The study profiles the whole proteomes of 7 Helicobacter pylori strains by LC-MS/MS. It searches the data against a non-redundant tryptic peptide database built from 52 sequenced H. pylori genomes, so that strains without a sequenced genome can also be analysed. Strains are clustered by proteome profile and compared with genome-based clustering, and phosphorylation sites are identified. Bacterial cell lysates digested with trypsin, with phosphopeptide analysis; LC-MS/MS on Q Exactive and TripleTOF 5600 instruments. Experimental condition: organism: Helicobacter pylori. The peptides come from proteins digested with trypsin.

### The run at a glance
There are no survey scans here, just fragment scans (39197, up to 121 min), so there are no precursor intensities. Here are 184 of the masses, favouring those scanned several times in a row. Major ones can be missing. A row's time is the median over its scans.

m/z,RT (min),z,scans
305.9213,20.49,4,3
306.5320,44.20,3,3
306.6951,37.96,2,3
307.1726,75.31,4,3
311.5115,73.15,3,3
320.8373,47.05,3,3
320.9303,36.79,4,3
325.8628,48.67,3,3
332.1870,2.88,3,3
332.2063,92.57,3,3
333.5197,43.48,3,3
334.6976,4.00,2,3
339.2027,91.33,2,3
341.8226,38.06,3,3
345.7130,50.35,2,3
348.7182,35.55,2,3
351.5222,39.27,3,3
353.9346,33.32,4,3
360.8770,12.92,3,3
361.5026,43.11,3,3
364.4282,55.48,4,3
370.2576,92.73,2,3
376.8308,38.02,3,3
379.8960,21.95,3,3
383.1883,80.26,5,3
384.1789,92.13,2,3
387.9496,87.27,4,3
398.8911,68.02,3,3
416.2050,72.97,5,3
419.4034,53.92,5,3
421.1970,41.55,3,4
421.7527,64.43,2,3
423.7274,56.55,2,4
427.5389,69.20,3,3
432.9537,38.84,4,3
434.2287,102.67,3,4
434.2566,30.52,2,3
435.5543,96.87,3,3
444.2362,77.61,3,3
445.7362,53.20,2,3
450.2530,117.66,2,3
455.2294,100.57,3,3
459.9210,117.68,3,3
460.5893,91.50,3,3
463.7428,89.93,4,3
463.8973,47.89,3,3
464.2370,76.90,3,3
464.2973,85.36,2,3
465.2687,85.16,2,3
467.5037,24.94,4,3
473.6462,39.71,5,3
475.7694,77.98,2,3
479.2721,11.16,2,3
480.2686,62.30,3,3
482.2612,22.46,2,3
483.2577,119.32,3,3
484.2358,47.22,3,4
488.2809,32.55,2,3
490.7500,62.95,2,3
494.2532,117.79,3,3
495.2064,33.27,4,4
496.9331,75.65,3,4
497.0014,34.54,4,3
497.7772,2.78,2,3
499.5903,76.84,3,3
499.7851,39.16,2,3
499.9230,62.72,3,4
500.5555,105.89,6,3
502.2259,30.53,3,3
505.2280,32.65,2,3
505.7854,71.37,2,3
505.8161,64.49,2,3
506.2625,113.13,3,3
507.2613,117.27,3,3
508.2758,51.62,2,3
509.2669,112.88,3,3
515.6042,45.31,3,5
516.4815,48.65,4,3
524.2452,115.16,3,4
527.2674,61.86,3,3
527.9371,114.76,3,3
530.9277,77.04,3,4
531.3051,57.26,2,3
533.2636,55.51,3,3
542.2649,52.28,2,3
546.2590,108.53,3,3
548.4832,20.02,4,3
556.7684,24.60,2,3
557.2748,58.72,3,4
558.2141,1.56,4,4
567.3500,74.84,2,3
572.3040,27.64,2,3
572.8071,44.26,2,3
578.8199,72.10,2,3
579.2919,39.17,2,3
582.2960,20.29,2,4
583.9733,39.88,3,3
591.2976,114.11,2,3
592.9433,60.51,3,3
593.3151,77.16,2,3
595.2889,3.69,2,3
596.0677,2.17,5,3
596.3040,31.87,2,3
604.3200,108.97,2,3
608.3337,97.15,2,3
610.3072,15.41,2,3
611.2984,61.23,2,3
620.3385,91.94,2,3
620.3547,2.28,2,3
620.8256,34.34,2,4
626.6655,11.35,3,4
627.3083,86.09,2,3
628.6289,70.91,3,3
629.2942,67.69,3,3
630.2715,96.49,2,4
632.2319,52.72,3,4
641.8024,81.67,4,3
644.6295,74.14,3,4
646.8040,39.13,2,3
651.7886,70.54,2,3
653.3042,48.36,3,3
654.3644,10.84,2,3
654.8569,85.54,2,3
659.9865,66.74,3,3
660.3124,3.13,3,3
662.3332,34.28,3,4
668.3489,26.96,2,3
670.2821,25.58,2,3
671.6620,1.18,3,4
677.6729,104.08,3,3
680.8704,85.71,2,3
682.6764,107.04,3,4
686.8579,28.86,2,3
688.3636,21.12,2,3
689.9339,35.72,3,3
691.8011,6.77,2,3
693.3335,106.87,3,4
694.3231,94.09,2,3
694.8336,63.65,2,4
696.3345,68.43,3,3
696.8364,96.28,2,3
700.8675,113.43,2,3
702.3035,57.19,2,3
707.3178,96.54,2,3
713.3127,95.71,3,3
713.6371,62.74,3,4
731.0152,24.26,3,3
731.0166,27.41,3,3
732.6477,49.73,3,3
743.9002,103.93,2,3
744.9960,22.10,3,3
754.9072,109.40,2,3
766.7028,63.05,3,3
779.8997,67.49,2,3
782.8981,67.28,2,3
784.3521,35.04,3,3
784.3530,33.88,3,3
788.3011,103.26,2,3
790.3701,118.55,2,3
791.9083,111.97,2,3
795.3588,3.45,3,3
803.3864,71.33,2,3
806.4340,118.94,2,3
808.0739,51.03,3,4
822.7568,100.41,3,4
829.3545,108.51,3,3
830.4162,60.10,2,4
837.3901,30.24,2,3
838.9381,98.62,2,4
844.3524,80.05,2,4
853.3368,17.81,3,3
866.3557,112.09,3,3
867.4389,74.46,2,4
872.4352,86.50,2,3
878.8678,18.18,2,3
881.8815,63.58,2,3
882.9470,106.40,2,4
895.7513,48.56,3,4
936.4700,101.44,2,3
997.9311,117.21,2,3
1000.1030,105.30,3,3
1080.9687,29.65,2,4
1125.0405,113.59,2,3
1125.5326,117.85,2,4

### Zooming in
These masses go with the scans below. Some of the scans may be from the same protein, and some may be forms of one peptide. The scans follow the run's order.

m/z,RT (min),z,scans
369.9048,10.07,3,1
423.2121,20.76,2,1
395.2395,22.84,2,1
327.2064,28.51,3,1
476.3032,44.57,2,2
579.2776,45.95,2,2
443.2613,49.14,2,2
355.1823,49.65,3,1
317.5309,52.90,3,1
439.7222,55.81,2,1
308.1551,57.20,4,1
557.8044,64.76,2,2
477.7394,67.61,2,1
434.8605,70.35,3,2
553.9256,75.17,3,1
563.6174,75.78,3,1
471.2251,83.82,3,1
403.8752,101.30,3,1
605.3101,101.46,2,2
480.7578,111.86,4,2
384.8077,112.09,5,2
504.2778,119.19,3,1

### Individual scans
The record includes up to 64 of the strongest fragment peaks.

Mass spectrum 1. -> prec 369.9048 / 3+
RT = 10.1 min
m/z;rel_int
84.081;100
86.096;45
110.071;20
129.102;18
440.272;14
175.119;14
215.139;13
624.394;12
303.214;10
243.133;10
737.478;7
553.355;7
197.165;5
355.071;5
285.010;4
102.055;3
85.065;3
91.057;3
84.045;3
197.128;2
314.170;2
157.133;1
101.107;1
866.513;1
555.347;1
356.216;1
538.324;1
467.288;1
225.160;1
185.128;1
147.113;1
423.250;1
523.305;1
Peaks accounted for: y1 +R at 175.119, y2 +K at 303.214, y3 +H at 440.272, y4 +L at 553.355, y5 +A at 624.394, y6 +L at 737.478, y7 +E at 866.513, b5 at 555.347, y3-NH3 at 423.250, b2-NH3 at 225.160, b4-NH3 at 467.288, b5-NH3 at 538.324, a1 at 101.107, int(LA-CO) at 157.133, int(LA) at 185.128, int(LE-CO) at 215.139, int(LE) at 243.133, int(ELA) at 314.170, int(LEL) at 356.216, immonium E-H2O at 84.045, immonium K-NH3 at 84.081, immonium L/I at 86.096, immonium E at 102.055, immonium H at 110.071
Top hit: KLELALHKR [99%]
Source protein: Putative biopolymer transport protein ExbB-like 2 (HP_1445, O25986) (or a close relative)

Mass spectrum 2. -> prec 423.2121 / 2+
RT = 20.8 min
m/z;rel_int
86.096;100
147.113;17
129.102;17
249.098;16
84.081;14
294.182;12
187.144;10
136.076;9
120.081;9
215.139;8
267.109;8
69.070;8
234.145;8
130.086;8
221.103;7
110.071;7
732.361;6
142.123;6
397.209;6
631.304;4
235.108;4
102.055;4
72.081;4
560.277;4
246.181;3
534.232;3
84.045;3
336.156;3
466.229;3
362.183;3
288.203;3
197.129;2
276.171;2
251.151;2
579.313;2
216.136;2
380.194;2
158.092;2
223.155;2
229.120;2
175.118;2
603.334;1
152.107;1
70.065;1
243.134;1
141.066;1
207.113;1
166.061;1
Peaks accounted for: y1 +K at 147.113, y2 +F at 294.182, y4 +GD at 466.229, y5 +L at 579.313, b2 +EH at 267.109, b3 +L at 380.194, y1-H2O at 129.102, y1-NH3 at 130.086, y2-H2O at 276.171, b2-H2O at 249.098, b3-H2O at 362.183, b5-H2O at 534.232, a1 at 102.055, int(HL-CO) at 223.155, int(HL) at 251.151, immonium E-H2O at 84.045, immonium K-NH3 at 84.081, immonium L/I at 86.096, immonium H at 110.071, immonium F at 120.081
Top hit: EHLGDFK [95%]
Source protein: ADP-glyceromanno-heptose 6-epimerase (rfaD, A0A7K1P1J5)

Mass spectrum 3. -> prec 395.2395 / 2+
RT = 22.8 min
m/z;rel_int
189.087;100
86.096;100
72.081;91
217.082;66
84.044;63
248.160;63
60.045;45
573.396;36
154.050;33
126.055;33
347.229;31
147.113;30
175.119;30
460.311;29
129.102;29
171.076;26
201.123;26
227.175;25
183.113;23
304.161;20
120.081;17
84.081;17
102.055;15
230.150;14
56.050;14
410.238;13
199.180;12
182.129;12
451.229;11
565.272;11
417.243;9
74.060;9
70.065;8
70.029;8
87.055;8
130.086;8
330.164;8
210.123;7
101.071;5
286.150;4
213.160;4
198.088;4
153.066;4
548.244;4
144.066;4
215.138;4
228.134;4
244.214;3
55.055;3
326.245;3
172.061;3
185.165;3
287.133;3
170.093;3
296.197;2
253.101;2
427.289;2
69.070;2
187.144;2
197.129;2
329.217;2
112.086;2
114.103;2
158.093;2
Peaks accounted for: y1 +K at 147.113, y2 +T at 248.160, y3 +V at 347.229, y4 +L at 460.311, y5 +I at 573.396, b2 +SE at 217.082, b3 +I at 330.164, y1-H2O at 129.102, y1-NH3 at 130.086, y2-H2O at 230.150, y3-H2O at 329.217, a1 at 60.045, a2 at 189.087, int(VT-H2O) at 183.113, int(LV-CO) at 185.165, int(IL-CO) at 199.180, int(VT) at 201.123, int(LV) at 213.160, int(IL) at 227.175, int(ILV) at 326.245, int(ILVT) at 427.289, immonium V at 72.081, immonium T at 74.060, immonium E-H2O at 84.044, immonium K-NH3 at 84.081, immonium L/I at 86.096, immonium E at 102.055
Top hit: SEILVTK [95%]
Source protein: Putative biopolymer transport protein ExbB-like 2 (HP_1445, O25986) (or a close relative)

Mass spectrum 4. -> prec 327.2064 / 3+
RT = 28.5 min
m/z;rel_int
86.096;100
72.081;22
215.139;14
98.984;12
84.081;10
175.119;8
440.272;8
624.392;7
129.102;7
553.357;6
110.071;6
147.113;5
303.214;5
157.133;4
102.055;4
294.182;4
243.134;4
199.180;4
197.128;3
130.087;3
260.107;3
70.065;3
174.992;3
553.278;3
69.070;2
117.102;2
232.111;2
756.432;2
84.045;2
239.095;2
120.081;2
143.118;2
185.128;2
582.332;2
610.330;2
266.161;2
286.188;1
Compared with scan 1, the neutral mass is about 128.10 Da lighter. The peaks in common include scan 1's y1, y2, y3, y4 and y5.
Peaks accounted for: y1 +R at 175.119, y2 +K at 303.214, y3 +H at 440.272, y4 +L at 553.357, y5 +A at 624.392, b2 +LE at 243.134, y2-NH3 at 286.188, a2 at 215.139, int(LA-CO) at 157.133, int(LA) at 185.128, int(HK) at 266.161, immonium E-H2O at 84.045, immonium K-NH3 at 84.081, immonium L/I at 86.096, immonium E at 102.055, immonium H at 110.071
Top hit: LELALHKR [99%]
Source protein: Putative biopolymer transport protein ExbB-like 2 (HP_1445, O25986) (or a close relative)

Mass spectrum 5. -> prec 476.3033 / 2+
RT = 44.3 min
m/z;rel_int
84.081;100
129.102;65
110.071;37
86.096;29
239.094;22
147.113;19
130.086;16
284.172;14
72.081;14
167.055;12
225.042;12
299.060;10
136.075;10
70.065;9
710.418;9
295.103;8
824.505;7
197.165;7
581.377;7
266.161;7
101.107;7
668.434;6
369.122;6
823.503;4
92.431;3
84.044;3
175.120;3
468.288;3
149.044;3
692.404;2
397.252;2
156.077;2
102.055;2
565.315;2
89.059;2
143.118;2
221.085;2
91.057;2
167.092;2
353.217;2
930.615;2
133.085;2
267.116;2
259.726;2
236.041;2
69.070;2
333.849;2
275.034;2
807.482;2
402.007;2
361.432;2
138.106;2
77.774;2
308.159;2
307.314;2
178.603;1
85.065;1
Compared with scan 1, the neutral mass is about 156.10 Da lighter. Moved by the same mass: scan 1's y2 to 147.113 (y1 here), y3 to 284.172 (y2 here), y4 to 397.252 (y3 here), y5 to 468.288 (y4 here), y6 to 581.377 (y5 here).
Peaks accounted for: y1 +K at 147.113, y2 +H at 284.172, y3 +L at 397.252, y4 +A at 468.288, y5 +L at 581.377, y6 +E at 710.418, y7 +L at 823.503, b6 at 668.434, y1-H2O at 129.102, y1-NH3 at 130.086, y2-H2O at 266.161, y6-H2O at 692.404, b3-H2O at 353.217, a1 at 101.107, immonium E-H2O at 84.044, immonium K-NH3 at 84.081, immonium L/I at 86.096, immonium E at 102.055, immonium H at 110.071
Top hit: KLELALHK [99%]
Source protein: Putative biopolymer transport protein ExbB-like 2 (HP_1445, O25986) (or a close relative)

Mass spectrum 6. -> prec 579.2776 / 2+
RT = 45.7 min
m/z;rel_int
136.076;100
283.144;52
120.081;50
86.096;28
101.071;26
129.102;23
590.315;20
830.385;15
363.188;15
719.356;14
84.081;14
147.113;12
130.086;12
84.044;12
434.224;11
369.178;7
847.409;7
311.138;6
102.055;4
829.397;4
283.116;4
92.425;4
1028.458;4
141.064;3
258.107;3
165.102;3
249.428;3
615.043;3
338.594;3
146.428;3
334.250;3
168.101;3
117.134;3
Peaks accounted for: y1 +K at 147.113, y3 +SE at 363.188, y4 +A at 434.224, y6 +GV at 590.315, y7 +E at 719.356, y8 +Q at 847.409, b2 +YF at 311.138, y1-H2O at 129.102, y1-NH3 at 130.086, y8-H2O at 829.397, y8-NH3 at 830.385, a2 at 283.144, int(QE) at 258.107, immonium E-H2O at 84.044, immonium K-NH3 at 84.081, immonium Q at 101.071, immonium E at 102.055, immonium F at 120.081, immonium Y at 136.076
Top hit: YFQEGVASEK [99%]
Source protein: Inosine-5'-monophosphate dehydrogenase (guaB, P56088)

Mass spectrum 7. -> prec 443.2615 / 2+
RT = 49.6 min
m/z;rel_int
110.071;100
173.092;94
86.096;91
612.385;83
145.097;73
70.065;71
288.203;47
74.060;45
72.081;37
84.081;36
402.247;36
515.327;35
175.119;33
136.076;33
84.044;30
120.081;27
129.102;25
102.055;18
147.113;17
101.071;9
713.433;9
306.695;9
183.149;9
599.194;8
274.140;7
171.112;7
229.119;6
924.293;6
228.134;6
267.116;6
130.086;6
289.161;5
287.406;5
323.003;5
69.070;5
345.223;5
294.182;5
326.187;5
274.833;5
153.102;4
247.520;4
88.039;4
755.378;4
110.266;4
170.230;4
Peaks accounted for: y1 +R at 175.119, y2 +N at 289.161, y3 +L at 402.247, y4 +L at 515.327, y5 +P at 612.385, y5^2+ at 306.695, y6 +T at 713.433, b2 +TA at 173.092, b3 +T at 274.140, a1 at 74.060, a2 at 145.097, int(LN) at 228.134, immonium P at 70.065, immonium L/I at 86.096
Top hit: TATPLLNR [99%]
Source protein: R.Pab1 family restriction endonuclease (RGC63_03290, A0AAW9KS01)

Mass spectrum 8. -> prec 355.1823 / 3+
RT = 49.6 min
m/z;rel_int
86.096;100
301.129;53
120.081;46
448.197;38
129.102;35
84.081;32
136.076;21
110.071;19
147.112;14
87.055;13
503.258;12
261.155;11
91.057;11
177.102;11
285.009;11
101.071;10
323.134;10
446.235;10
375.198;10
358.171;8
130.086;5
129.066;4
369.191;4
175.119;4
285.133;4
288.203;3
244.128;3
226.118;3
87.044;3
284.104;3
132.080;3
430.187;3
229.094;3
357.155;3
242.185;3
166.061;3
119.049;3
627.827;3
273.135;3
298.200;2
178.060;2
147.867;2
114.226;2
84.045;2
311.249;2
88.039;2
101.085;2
Peaks accounted for: y1 +K at 147.112, y2 +N at 261.155, y3 +N at 375.198, y4 +A at 446.235, y5 +G at 503.258, b2 +YH at 301.129, b3 +F at 448.197, y1-H2O at 129.102, y1-NH3 at 130.086, y2-NH3 at 244.128, y3-NH3 at 358.171, b3-H2O at 430.187, a2 at 273.135, int(GA-CO) at 101.071, int(GA) at 129.066, int(NN) at 229.094, int(HF) at 285.133, immonium K-NH3 at 84.081, immonium L/I at 86.096, immonium N at 87.055, immonium H at 110.071, immonium F at 120.081, immonium Y at 136.076
Top hit: YHFLGANNK [99%]
Source protein: R.Pab1 family restriction endonuclease (RGC63_03290, A0AAW9KS01)

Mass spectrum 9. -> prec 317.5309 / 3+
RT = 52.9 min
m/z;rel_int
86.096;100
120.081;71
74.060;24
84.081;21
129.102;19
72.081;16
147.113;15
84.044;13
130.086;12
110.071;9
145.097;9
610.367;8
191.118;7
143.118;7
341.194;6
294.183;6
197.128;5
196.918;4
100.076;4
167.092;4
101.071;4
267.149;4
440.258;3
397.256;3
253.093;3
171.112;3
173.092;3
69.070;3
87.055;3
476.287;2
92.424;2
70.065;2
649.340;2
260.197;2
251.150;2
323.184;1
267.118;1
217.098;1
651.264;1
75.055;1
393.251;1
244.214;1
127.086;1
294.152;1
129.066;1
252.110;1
Peaks accounted for: y1 +K at 147.113, y1^2+ at 74.060, y2 +H(+57.02) at 341.194, y3 +V at 440.258, y5 +GI at 610.367, b2 +LG at 171.112, y1-H2O at 129.102, y1-NH3 at 130.086, y2-H2O at 323.184, a2 at 143.118, immonium V at 72.081, immonium K-NH3 at 84.081, immonium L/I at 86.096, immonium H at 110.071
Top hit: LGGIGIVH(+57.02)K [90%]
Source protein: Inosine-5'-monophosphate dehydrogenase (guaB, P56088)

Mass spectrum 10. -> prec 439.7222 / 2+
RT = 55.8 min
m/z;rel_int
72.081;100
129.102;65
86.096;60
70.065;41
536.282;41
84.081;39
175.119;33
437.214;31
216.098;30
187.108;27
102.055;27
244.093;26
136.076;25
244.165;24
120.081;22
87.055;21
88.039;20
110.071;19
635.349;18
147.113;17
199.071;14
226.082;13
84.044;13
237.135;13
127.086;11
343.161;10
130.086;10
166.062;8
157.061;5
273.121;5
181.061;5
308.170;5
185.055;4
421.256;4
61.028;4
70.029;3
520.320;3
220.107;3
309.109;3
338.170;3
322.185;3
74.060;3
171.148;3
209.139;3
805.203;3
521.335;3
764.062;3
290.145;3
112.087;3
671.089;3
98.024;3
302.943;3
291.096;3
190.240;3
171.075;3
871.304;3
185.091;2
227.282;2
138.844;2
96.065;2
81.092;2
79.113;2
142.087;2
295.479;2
Peaks accounted for: y1 +R at 175.119, y2 +D at 290.145, y3 +F at 437.214, y4 +V at 536.282, y5 +V at 635.349, b2 +NE at 244.093, b3 +V at 343.161, y2-NH3 at 273.121, b2-H2O at 226.082, a1 at 87.055, a2 at 216.098, immonium V at 72.081, immonium E-H2O at 84.044, immonium D at 88.039, immonium E at 102.055, immonium R-NH3 at 112.087, immonium F at 120.081
Top hit: NEVVFDR [95%]
Source protein: UvrABC system protein B (uvrB, P94846)

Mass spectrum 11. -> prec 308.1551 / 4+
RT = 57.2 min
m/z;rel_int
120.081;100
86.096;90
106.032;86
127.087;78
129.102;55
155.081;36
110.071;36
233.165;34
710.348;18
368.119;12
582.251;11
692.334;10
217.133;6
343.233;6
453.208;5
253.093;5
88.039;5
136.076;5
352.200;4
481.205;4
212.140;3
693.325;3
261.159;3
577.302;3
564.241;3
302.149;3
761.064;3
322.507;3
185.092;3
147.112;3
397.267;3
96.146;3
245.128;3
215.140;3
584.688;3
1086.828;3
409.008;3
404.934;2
Peaks accounted for: -
Top hit: not identified

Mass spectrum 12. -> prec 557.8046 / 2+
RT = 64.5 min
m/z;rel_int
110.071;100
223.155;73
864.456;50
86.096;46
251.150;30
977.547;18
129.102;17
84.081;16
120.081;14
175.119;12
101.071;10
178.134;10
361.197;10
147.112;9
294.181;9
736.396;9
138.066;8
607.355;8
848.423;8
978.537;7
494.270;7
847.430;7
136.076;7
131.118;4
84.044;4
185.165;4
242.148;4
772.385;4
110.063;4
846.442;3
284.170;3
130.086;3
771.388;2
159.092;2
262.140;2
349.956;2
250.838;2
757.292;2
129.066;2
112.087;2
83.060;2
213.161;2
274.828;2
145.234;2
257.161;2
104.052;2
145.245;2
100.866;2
Peaks accounted for: y1 +R at 175.119, y4 +GYV at 494.270, y5 +L at 607.355, y6 +E at 736.396, y7 +Q at 864.456, y8 +I at 977.547, b2 +HI at 251.150, y2-NH3 at 257.161, y7-H2O at 846.442, y7-NH3 at 847.430, b3-H2O at 361.197, a2 at 223.155, int(IQ) at 242.148, immonium E-H2O at 84.044, immonium L/I at 86.096, immonium Q at 101.071, immonium H at 110.071, immonium R-NH3 at 112.087, immonium Y at 136.076
Top hit: HIQELGYVR [99%]
Source protein: Lipooligosaccharide 5G8 epitope biosynthesis-associated protein (Lex2B) (B0X41_02535, A0AB36KMQ1)

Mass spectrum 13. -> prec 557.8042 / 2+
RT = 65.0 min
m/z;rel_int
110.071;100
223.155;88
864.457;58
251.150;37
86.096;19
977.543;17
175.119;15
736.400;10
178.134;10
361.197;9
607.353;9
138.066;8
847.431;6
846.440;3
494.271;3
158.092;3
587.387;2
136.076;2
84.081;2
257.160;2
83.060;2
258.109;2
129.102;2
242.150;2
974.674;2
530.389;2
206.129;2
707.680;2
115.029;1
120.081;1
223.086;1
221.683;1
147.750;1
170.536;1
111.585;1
Same precursor as scan 12. Recurring here: scan 12's b2, y1, y4, y5, y6, y7 and y8.
Peaks accounted for: y1 +R at 175.119, y4 +GYV at 494.271, y5 +L at 607.353, y6 +E at 736.400, y7 +Q at 864.457, y8 +I at 977.543, b2 +HI at 251.150, y1-NH3 at 158.092, y2-NH3 at 257.160, y7-H2O at 846.440, y7-NH3 at 847.431, b3-H2O at 361.197, a2 at 223.155, int(IQ) at 242.150, int(QE) at 258.109, immonium L/I at 86.096, immonium H at 110.071, immonium Y at 136.076
Top hit: HIQELGYVR [99%]
Source protein: Lipooligosaccharide 5G8 epitope biosynthesis-associated protein (Lex2B) (B0X41_02535, A0AB36KMQ1)

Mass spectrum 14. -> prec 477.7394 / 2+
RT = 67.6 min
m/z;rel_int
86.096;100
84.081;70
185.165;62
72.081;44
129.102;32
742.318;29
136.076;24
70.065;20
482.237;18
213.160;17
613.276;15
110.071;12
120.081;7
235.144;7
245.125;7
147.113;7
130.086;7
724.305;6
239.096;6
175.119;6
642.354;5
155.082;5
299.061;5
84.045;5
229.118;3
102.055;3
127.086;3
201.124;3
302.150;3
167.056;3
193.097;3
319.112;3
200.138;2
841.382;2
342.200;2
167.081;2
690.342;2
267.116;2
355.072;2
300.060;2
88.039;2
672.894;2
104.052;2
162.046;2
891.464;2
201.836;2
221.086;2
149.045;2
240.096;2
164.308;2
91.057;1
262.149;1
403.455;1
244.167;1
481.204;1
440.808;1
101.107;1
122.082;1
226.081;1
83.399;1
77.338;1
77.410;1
Peaks accounted for: y1 +R at 175.119, y2 +S at 262.149, y4 +GY at 482.237, y5 +M at 613.276, y6 +E at 742.318, y7 +V at 841.382, b2 +LV at 213.160, b3 +E at 342.200, y2-NH3 at 245.125, y6-H2O at 724.305, a2 at 185.165, int(VE-CO) at 201.124, int(VE) at 229.118, immonium V at 72.081, immonium E-H2O at 84.045, immonium L/I at 86.096, immonium E at 102.055, immonium M at 104.052, immonium Y at 136.076
Top hit: LVEMGYSR [99%]
Source protein: UvrABC system protein B (uvrB, P94846)

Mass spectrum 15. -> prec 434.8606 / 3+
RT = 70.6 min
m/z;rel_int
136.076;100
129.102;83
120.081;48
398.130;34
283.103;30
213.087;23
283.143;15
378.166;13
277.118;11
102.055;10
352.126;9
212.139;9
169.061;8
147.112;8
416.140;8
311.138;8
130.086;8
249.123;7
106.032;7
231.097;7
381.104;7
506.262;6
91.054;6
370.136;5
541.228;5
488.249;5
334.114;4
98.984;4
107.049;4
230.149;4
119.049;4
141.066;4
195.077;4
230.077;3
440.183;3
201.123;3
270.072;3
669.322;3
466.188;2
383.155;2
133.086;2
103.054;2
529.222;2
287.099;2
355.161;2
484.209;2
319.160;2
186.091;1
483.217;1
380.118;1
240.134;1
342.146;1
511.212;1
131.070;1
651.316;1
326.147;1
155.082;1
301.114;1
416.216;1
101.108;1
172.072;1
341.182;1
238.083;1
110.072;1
Peaks accounted for: -
Top hit: no reliable match

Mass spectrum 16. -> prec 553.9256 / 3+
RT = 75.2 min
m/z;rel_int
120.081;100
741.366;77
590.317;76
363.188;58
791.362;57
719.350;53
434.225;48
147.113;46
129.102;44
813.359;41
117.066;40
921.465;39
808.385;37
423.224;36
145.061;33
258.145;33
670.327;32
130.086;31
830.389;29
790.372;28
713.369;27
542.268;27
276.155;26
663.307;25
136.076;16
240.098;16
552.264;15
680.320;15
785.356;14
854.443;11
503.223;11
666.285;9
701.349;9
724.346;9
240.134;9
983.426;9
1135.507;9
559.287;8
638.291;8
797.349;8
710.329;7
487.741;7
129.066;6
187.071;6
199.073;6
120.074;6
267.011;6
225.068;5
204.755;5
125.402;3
Relative to scan 6, this peptide measures about 502.21 Da heavier. Shared peaks include scan 6's y1, y3, y4, y6 and y7. Shifted by that mass: scan 6's b2 to 813.359 (b7 here).
Peaks accounted for: y1 +K at 147.113, y2 +E at 276.155, y3 +S at 363.188, y4 +A at 434.225, y6 +GV at 590.317, y7 +E at 719.350, b2 +GS at 145.061, b5 +SDR at 503.223, b6 +Y at 666.285, b7 +F at 813.359, y1-H2O at 129.102, y1-NH3 at 130.086, y2-H2O at 258.145, y7-H2O at 701.349, y8-NH3 at 830.389, a2 at 117.066, a6 at 638.291, a7 at 785.356, int(EG) at 187.071, immonium F at 120.081, immonium Y at 136.076
Top hit: GSSDRYFQEGVASEK [99%]
Source protein: Inosine-5'-monophosphate dehydrogenase (guaB, P56088)

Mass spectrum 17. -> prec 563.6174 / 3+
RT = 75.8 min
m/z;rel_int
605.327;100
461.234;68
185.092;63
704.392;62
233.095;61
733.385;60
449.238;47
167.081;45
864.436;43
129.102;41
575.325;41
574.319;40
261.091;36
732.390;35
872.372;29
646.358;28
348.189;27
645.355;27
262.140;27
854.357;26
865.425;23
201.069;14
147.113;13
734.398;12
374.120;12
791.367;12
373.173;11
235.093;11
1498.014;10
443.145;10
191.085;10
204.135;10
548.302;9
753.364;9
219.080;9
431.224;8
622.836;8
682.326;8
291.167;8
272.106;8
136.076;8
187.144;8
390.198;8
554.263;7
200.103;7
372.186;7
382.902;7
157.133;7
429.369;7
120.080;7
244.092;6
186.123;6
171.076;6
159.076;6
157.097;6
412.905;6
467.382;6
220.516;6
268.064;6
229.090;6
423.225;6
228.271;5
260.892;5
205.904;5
Peaks accounted for: y1 +K at 147.113, y2 +G at 204.135, y3 +S at 291.167, y4 +G at 348.189, y5 +T at 449.238, y6 +V at 548.302, y7 +G at 605.327, y8 +V at 704.392, b2 +NN at 229.090, b7 at 872.372, y1-H2O at 129.102, y2-H2O at 186.123, y5-H2O at 431.224, b7-H2O at 854.357, immonium Y at 136.076
Top hit: NNNHYQTLVGVTGSGK [99%]
Source protein: UvrABC system protein B (uvrB, P94846)
Probably mixed in: EMMSAIAQDK/2 at m/z 562.26, with b2 at 261.091, y2 at 262.140, y3 at 390.198, y4 at 461.234, y5 at 574.319, y6 at 645.355, y7 at 732.390

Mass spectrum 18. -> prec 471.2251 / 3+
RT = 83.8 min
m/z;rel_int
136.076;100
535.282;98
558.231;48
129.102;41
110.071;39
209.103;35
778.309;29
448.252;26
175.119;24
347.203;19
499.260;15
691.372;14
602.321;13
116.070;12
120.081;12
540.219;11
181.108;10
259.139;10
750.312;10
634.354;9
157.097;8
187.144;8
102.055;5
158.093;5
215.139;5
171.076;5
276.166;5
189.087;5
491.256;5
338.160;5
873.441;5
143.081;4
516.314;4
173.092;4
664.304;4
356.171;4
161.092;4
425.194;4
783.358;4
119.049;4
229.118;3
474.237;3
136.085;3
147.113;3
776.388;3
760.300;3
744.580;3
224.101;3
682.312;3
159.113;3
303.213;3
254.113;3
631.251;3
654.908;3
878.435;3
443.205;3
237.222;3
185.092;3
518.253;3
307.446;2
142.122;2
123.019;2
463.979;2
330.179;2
Peaks accounted for: y1 +R at 175.119, y2 +T at 276.166, y3 +A at 347.203, y4 +T at 448.252, y5 +S at 535.282, y6 +V at 634.354, y7 +G at 691.372, b2 +HA at 209.103, b3 +F at 356.171, b4 +S at 443.205, b5 +D at 558.231, b7 +YG at 778.309, y1-NH3 at 158.093, y2-NH3 at 259.139, y3-NH3 at 330.179, y5-NH3 at 518.253, b3-H2O at 338.160, b4-H2O at 425.194, b5-H2O at 540.219, b7-H2O at 760.300, a2 at 181.108, int(GV-CO) at 129.102, int(GV) at 157.097, int(ST-CO) at 161.092, int(ST-H2O) at 171.076, int(TA) at 173.092, int(ST) at 189.087, immonium H at 110.071, immonium F at 120.081, immonium Y at 136.076
Top hit: HAFSDYGVSTATR [99%]
Source protein: a variant or close relative of R.Pab1 family restriction endonuclease (RGC63_03290, A0AAW9KS01)

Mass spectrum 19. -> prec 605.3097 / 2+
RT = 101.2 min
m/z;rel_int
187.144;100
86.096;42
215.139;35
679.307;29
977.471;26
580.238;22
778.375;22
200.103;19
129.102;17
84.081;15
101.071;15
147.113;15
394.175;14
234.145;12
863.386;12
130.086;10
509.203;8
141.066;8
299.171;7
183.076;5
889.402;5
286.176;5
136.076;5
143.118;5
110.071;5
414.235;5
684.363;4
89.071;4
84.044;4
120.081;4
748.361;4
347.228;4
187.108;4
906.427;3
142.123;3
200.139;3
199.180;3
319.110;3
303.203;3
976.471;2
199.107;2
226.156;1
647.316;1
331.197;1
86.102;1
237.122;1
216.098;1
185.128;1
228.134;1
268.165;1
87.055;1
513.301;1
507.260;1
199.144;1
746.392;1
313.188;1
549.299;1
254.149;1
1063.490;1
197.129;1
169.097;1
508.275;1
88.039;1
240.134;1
Peaks accounted for: y1 +K at 147.113, y2 +S at 234.145, y3 +L at 347.228, b5 at 647.316, b6 +T at 748.361, b7 +D at 863.386, b8 +L at 976.471, y1-H2O at 129.102, y1-NH3 at 130.086, a1 at 88.039, a2 at 187.108, immonium E-H2O at 84.044, immonium K-NH3 at 84.081, immonium L/I at 86.096, immonium F at 120.081
Top hit: DVRFETDLSK [99%]
Source protein: Inosine-5'-monophosphate dehydrogenase (guaB, P56088)

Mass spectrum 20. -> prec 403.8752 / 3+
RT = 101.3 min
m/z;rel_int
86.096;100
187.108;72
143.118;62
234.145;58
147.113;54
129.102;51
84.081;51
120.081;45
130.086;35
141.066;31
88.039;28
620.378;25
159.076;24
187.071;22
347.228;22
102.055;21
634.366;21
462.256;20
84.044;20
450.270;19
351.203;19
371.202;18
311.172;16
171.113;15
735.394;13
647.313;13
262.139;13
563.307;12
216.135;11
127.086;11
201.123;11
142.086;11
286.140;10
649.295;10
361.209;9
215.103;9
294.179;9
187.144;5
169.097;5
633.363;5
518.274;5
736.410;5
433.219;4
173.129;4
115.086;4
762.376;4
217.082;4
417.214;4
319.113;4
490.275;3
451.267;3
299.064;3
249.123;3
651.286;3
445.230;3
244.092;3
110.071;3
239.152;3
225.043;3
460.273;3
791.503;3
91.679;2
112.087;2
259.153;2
The same neutral mass as scan 19, at another charge and at about the same time. Shared peaks include scan 19's b5, y1, y2 and y3.
Peaks accounted for: y1 +K at 147.113, y2 +S at 234.145, y3 +L at 347.228, y4 +D at 462.256, y5 +T at 563.307, b2 +DV at 215.103, b3 +R at 371.202, b4 +F at 518.274, b5 +E at 647.313, y1-H2O at 129.102, y1-NH3 at 130.086, y2-H2O at 216.135, y4-NH3 at 445.230, a1 at 88.039, a2 at 187.108, a4 at 490.275, int(LS-CO) at 173.129, int(LS) at 201.123, int(TD) at 217.082, int(RFE) at 433.219, immonium E-H2O at 84.044, immonium K-NH3 at 84.081, immonium L/I at 86.096, immonium E at 102.055, immonium R-NH3 at 112.087, immonium F at 120.081
Top hit: DVRFETDLSK [99%]
Source protein: Inosine-5'-monophosphate dehydrogenase (guaB, P56088)

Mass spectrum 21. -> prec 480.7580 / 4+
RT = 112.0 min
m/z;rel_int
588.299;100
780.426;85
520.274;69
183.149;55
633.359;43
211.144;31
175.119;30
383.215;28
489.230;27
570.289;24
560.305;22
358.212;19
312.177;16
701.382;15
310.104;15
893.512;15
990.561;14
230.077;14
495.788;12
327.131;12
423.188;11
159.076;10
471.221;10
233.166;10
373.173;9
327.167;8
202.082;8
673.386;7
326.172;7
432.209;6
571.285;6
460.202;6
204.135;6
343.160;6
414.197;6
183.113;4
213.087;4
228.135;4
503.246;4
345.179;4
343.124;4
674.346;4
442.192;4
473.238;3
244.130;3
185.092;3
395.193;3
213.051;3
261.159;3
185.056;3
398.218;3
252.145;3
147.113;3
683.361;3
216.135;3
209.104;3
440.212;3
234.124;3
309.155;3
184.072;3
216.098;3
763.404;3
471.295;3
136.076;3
Peaks accounted for: y1 +R at 175.119, y2 +H at 312.177, y3 +A at 383.215, y4 +H at 520.274, y5 +I at 633.359, y6 +F at 780.426, y7 +I at 893.512, y8 +P at 990.561, y8^2+ at 495.788, b2 +KS at 216.135, b3 +E at 345.179, b4 +S at 432.209, b5 +G at 489.230, b6 +V at 588.299, b7 +I at 701.382, y4-NH3 at 503.246, y6-NH3 at 763.404, b3-H2O at 327.167, b4-H2O at 414.197, b5-H2O at 471.221, b6-H2O at 570.289, a6 at 560.305, a7 at 673.386, int(PI-CO) at 183.149, int(DP-CO) at 185.092, int(ND-CO) at 202.082, int(HA) at 209.104, int(PI) at 211.144, int(DP) at 213.087, int(IN) at 228.135, int(ND) at 230.077, int(IF-CO) at 233.166, int(SGV) at 244.130, int(IF) at 261.159, int(DPI) at 326.172, int(NDP) at 327.131, int(IND) at 343.160, int(PIF) at 358.212, int(ESGV) at 373.173, int(FIH) at 398.218, int(INDP) at 440.212, int(PIFI) at 471.295, int(DPIF) at 473.238
Top hit: KSESGVINDPIFIHAHR [99%]
Source protein: Inosine-5'-monophosphate dehydrogenase (guaB, P56088)

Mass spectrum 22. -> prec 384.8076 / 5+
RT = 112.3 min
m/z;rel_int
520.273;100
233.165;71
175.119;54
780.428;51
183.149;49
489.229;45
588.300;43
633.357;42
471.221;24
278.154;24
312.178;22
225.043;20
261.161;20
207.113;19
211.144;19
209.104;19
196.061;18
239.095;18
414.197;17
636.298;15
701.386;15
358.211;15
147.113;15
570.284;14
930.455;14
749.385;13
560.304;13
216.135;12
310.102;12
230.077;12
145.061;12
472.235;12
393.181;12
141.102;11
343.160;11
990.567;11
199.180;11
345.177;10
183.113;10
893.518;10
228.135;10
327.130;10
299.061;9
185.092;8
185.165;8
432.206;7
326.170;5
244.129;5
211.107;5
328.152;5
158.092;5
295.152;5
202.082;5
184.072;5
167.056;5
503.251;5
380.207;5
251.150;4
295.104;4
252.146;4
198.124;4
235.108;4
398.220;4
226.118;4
The same neutral mass as scan 21, at another charge and at about the same time. Recurring here: that scan's b7, y1, y2, y4, y5, y6, y7 and y8.
Peaks accounted for: y1 +R at 175.119, y2 +H at 312.178, y4 +HA at 520.273, y5 +I at 633.357, y6 +F at 780.428, y7 +I at 893.518, y8 +P at 990.567, b2 +KS at 216.135, b3 +E at 345.177, b4 +S at 432.206, b5 +G at 489.229, b6 +V at 588.300, b7 +I at 701.386, b9 +ND at 930.455, y1-NH3 at 158.092, y2-NH3 at 295.152, y4-NH3 at 503.251, b2-H2O at 198.124, b3-NH3 at 328.152, b4-H2O at 414.197, b5-H2O at 471.221, b6-H2O at 570.284, a6 at 560.304, int(SG) at 145.061, int(PI-CO) at 183.149, int(ND-CO) at 202.082, int(HA) at 209.104, int(PI) at 211.144, int(SGV-H2O) at 226.118, int(IN) at 228.135, int(ND) at 230.077, int(IF-CO) at 233.165, int(SGV) at 244.129, int(IH) at 251.150, int(IF) at 261.161, int(DPI) at 326.170, int(NDP) at 327.130, int(IND) at 343.160, int(PIF) at 358.211, int(FIH) at 398.220
Top hit: KSESGVINDPIFIHAHR [99%]
Source protein: Inosine-5'-monophosphate dehydrogenase (guaB, P56088)

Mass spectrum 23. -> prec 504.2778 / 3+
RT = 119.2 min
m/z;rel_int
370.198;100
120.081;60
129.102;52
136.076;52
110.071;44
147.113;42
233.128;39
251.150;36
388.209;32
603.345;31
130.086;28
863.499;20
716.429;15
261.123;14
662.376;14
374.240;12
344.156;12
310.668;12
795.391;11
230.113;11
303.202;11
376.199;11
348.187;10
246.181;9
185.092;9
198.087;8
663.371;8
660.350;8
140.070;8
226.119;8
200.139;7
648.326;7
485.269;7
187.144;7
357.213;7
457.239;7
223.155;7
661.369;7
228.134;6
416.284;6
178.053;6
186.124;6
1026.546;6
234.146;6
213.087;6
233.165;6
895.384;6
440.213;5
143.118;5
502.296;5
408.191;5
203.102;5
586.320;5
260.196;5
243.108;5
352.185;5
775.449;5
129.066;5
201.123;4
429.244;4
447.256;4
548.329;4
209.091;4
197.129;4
Peaks accounted for: y1 +K at 147.113, y2 +I at 260.196, y3 +N at 374.240, y4 +Q at 502.296, y5 +T at 603.345, y6 +I at 716.429, y7 +F at 863.499, b2 +HL at 251.150, b3 +H at 388.209, b5 +PY at 648.326, b6 +F at 795.391, y1-H2O at 129.102, y1-NH3 at 130.086, y3-NH3 at 357.213, y5-NH3 at 586.320, b3-H2O at 370.198, a2 at 223.155, int(NI-CO) at 200.139, int(NI) at 228.134, int(TQ) at 230.113, int(PY-CO) at 233.128, int(QN) at 243.108, int(PY) at 261.123, int(TQN) at 344.156, int(PYF) at 408.191, int(ITQN) at 457.239, immonium H at 110.071, immonium F at 120.081, immonium Y at 136.076
Top hit: HLHPYFITQNIK [99%]
Source protein: Lipooligosaccharide 5G8 epitope biosynthesis-associated protein (Lex2B) (B0X41_02535, A0AB36KMQ1)

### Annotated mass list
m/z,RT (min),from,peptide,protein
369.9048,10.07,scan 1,KLELALHKR,HP_1445 (or a close relative)
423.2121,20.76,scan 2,EHLGDFK,rfaD
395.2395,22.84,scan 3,SEILVTK,HP_1445 (or a close relative)
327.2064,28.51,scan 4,LELALHKR,HP_1445 (or a close relative)
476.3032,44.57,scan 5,KLELALHK,HP_1445 (or a close relative)
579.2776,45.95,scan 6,YFQEGVASEK,guaB
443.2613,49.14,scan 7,TATPLLNR,R.Pab1 family restriction endonuclease (A0AAW9KS01)
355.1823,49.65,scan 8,YHFLGANNK,R.Pab1 family restriction endonuclease (A0AAW9KS01)
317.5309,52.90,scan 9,LGGIGIVH(+57.02)K,guaB
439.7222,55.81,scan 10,NEVVFDR,uvrB
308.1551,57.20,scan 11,unknown,-
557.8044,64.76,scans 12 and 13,HIQELGYVR,Lipooligosaccharide 5G8 epitope biosynthesis-associated protein (Lex2B) (A0AB36KMQ1)
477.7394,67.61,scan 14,LVEMGYSR,uvrB
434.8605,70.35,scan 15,unknown,-
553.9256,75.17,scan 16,GSSDRYFQEGVASEK,guaB
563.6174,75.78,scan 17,NNNHYQTLVGVTGSGK,uvrB
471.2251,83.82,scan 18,HAFSDYGVSTATR,a variant or close relative of R.Pab1 family restriction endonuclease (A0AAW9KS01)
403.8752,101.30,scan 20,DVRFETDLSK,guaB
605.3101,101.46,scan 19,DVRFETDLSK,guaB
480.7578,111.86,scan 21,KSESGVINDPIFIHAHR,guaB
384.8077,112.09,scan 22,KSESGVINDPIFIHAHR,guaB
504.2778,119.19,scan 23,HLHPYFITQNIK,Lipooligosaccharide 5G8 epitope biosynthesis-associated protein (Lex2B) (A0AB36KMQ1)

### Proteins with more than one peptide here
- Scans 1, 3, 4 and 5: 4 peptides of Putative biopolymer transport protein ExbB-like 2 (HP_1445, O25986). These scans cover residues 44-52 and 125-131 of its 150 residues. Each could also come from a close relative.
- Scans 6, 9, 16, 19, 20, 21 and 22: 5 peptides of Inosine-5'-monophosphate dehydrogenase (guaB, P56088). These scans cover residues 63-71, 87-103, 137-146 and 392-406 of its 481 residues.
- Scans 7, 8 and 18: 3 peptides of R.Pab1 family restriction endonuclease (RGC63_03290, A0AAW9KS01) or of its close relatives.
- Scans 10, 14 and 17: 3 peptides of UvrABC system protein B (uvrB, P94846). These scans cover residues 29-44 and 175-189 of its 658 residues.
- Scans 12, 13 and 23: 2 peptides of Lipooligosaccharide 5G8 epitope biosynthesis-associated protein (Lex2B) (B0X41_02535, A0AB36KMQ1). These scans cover residues 59-70 and 144-152 of its 273 residues.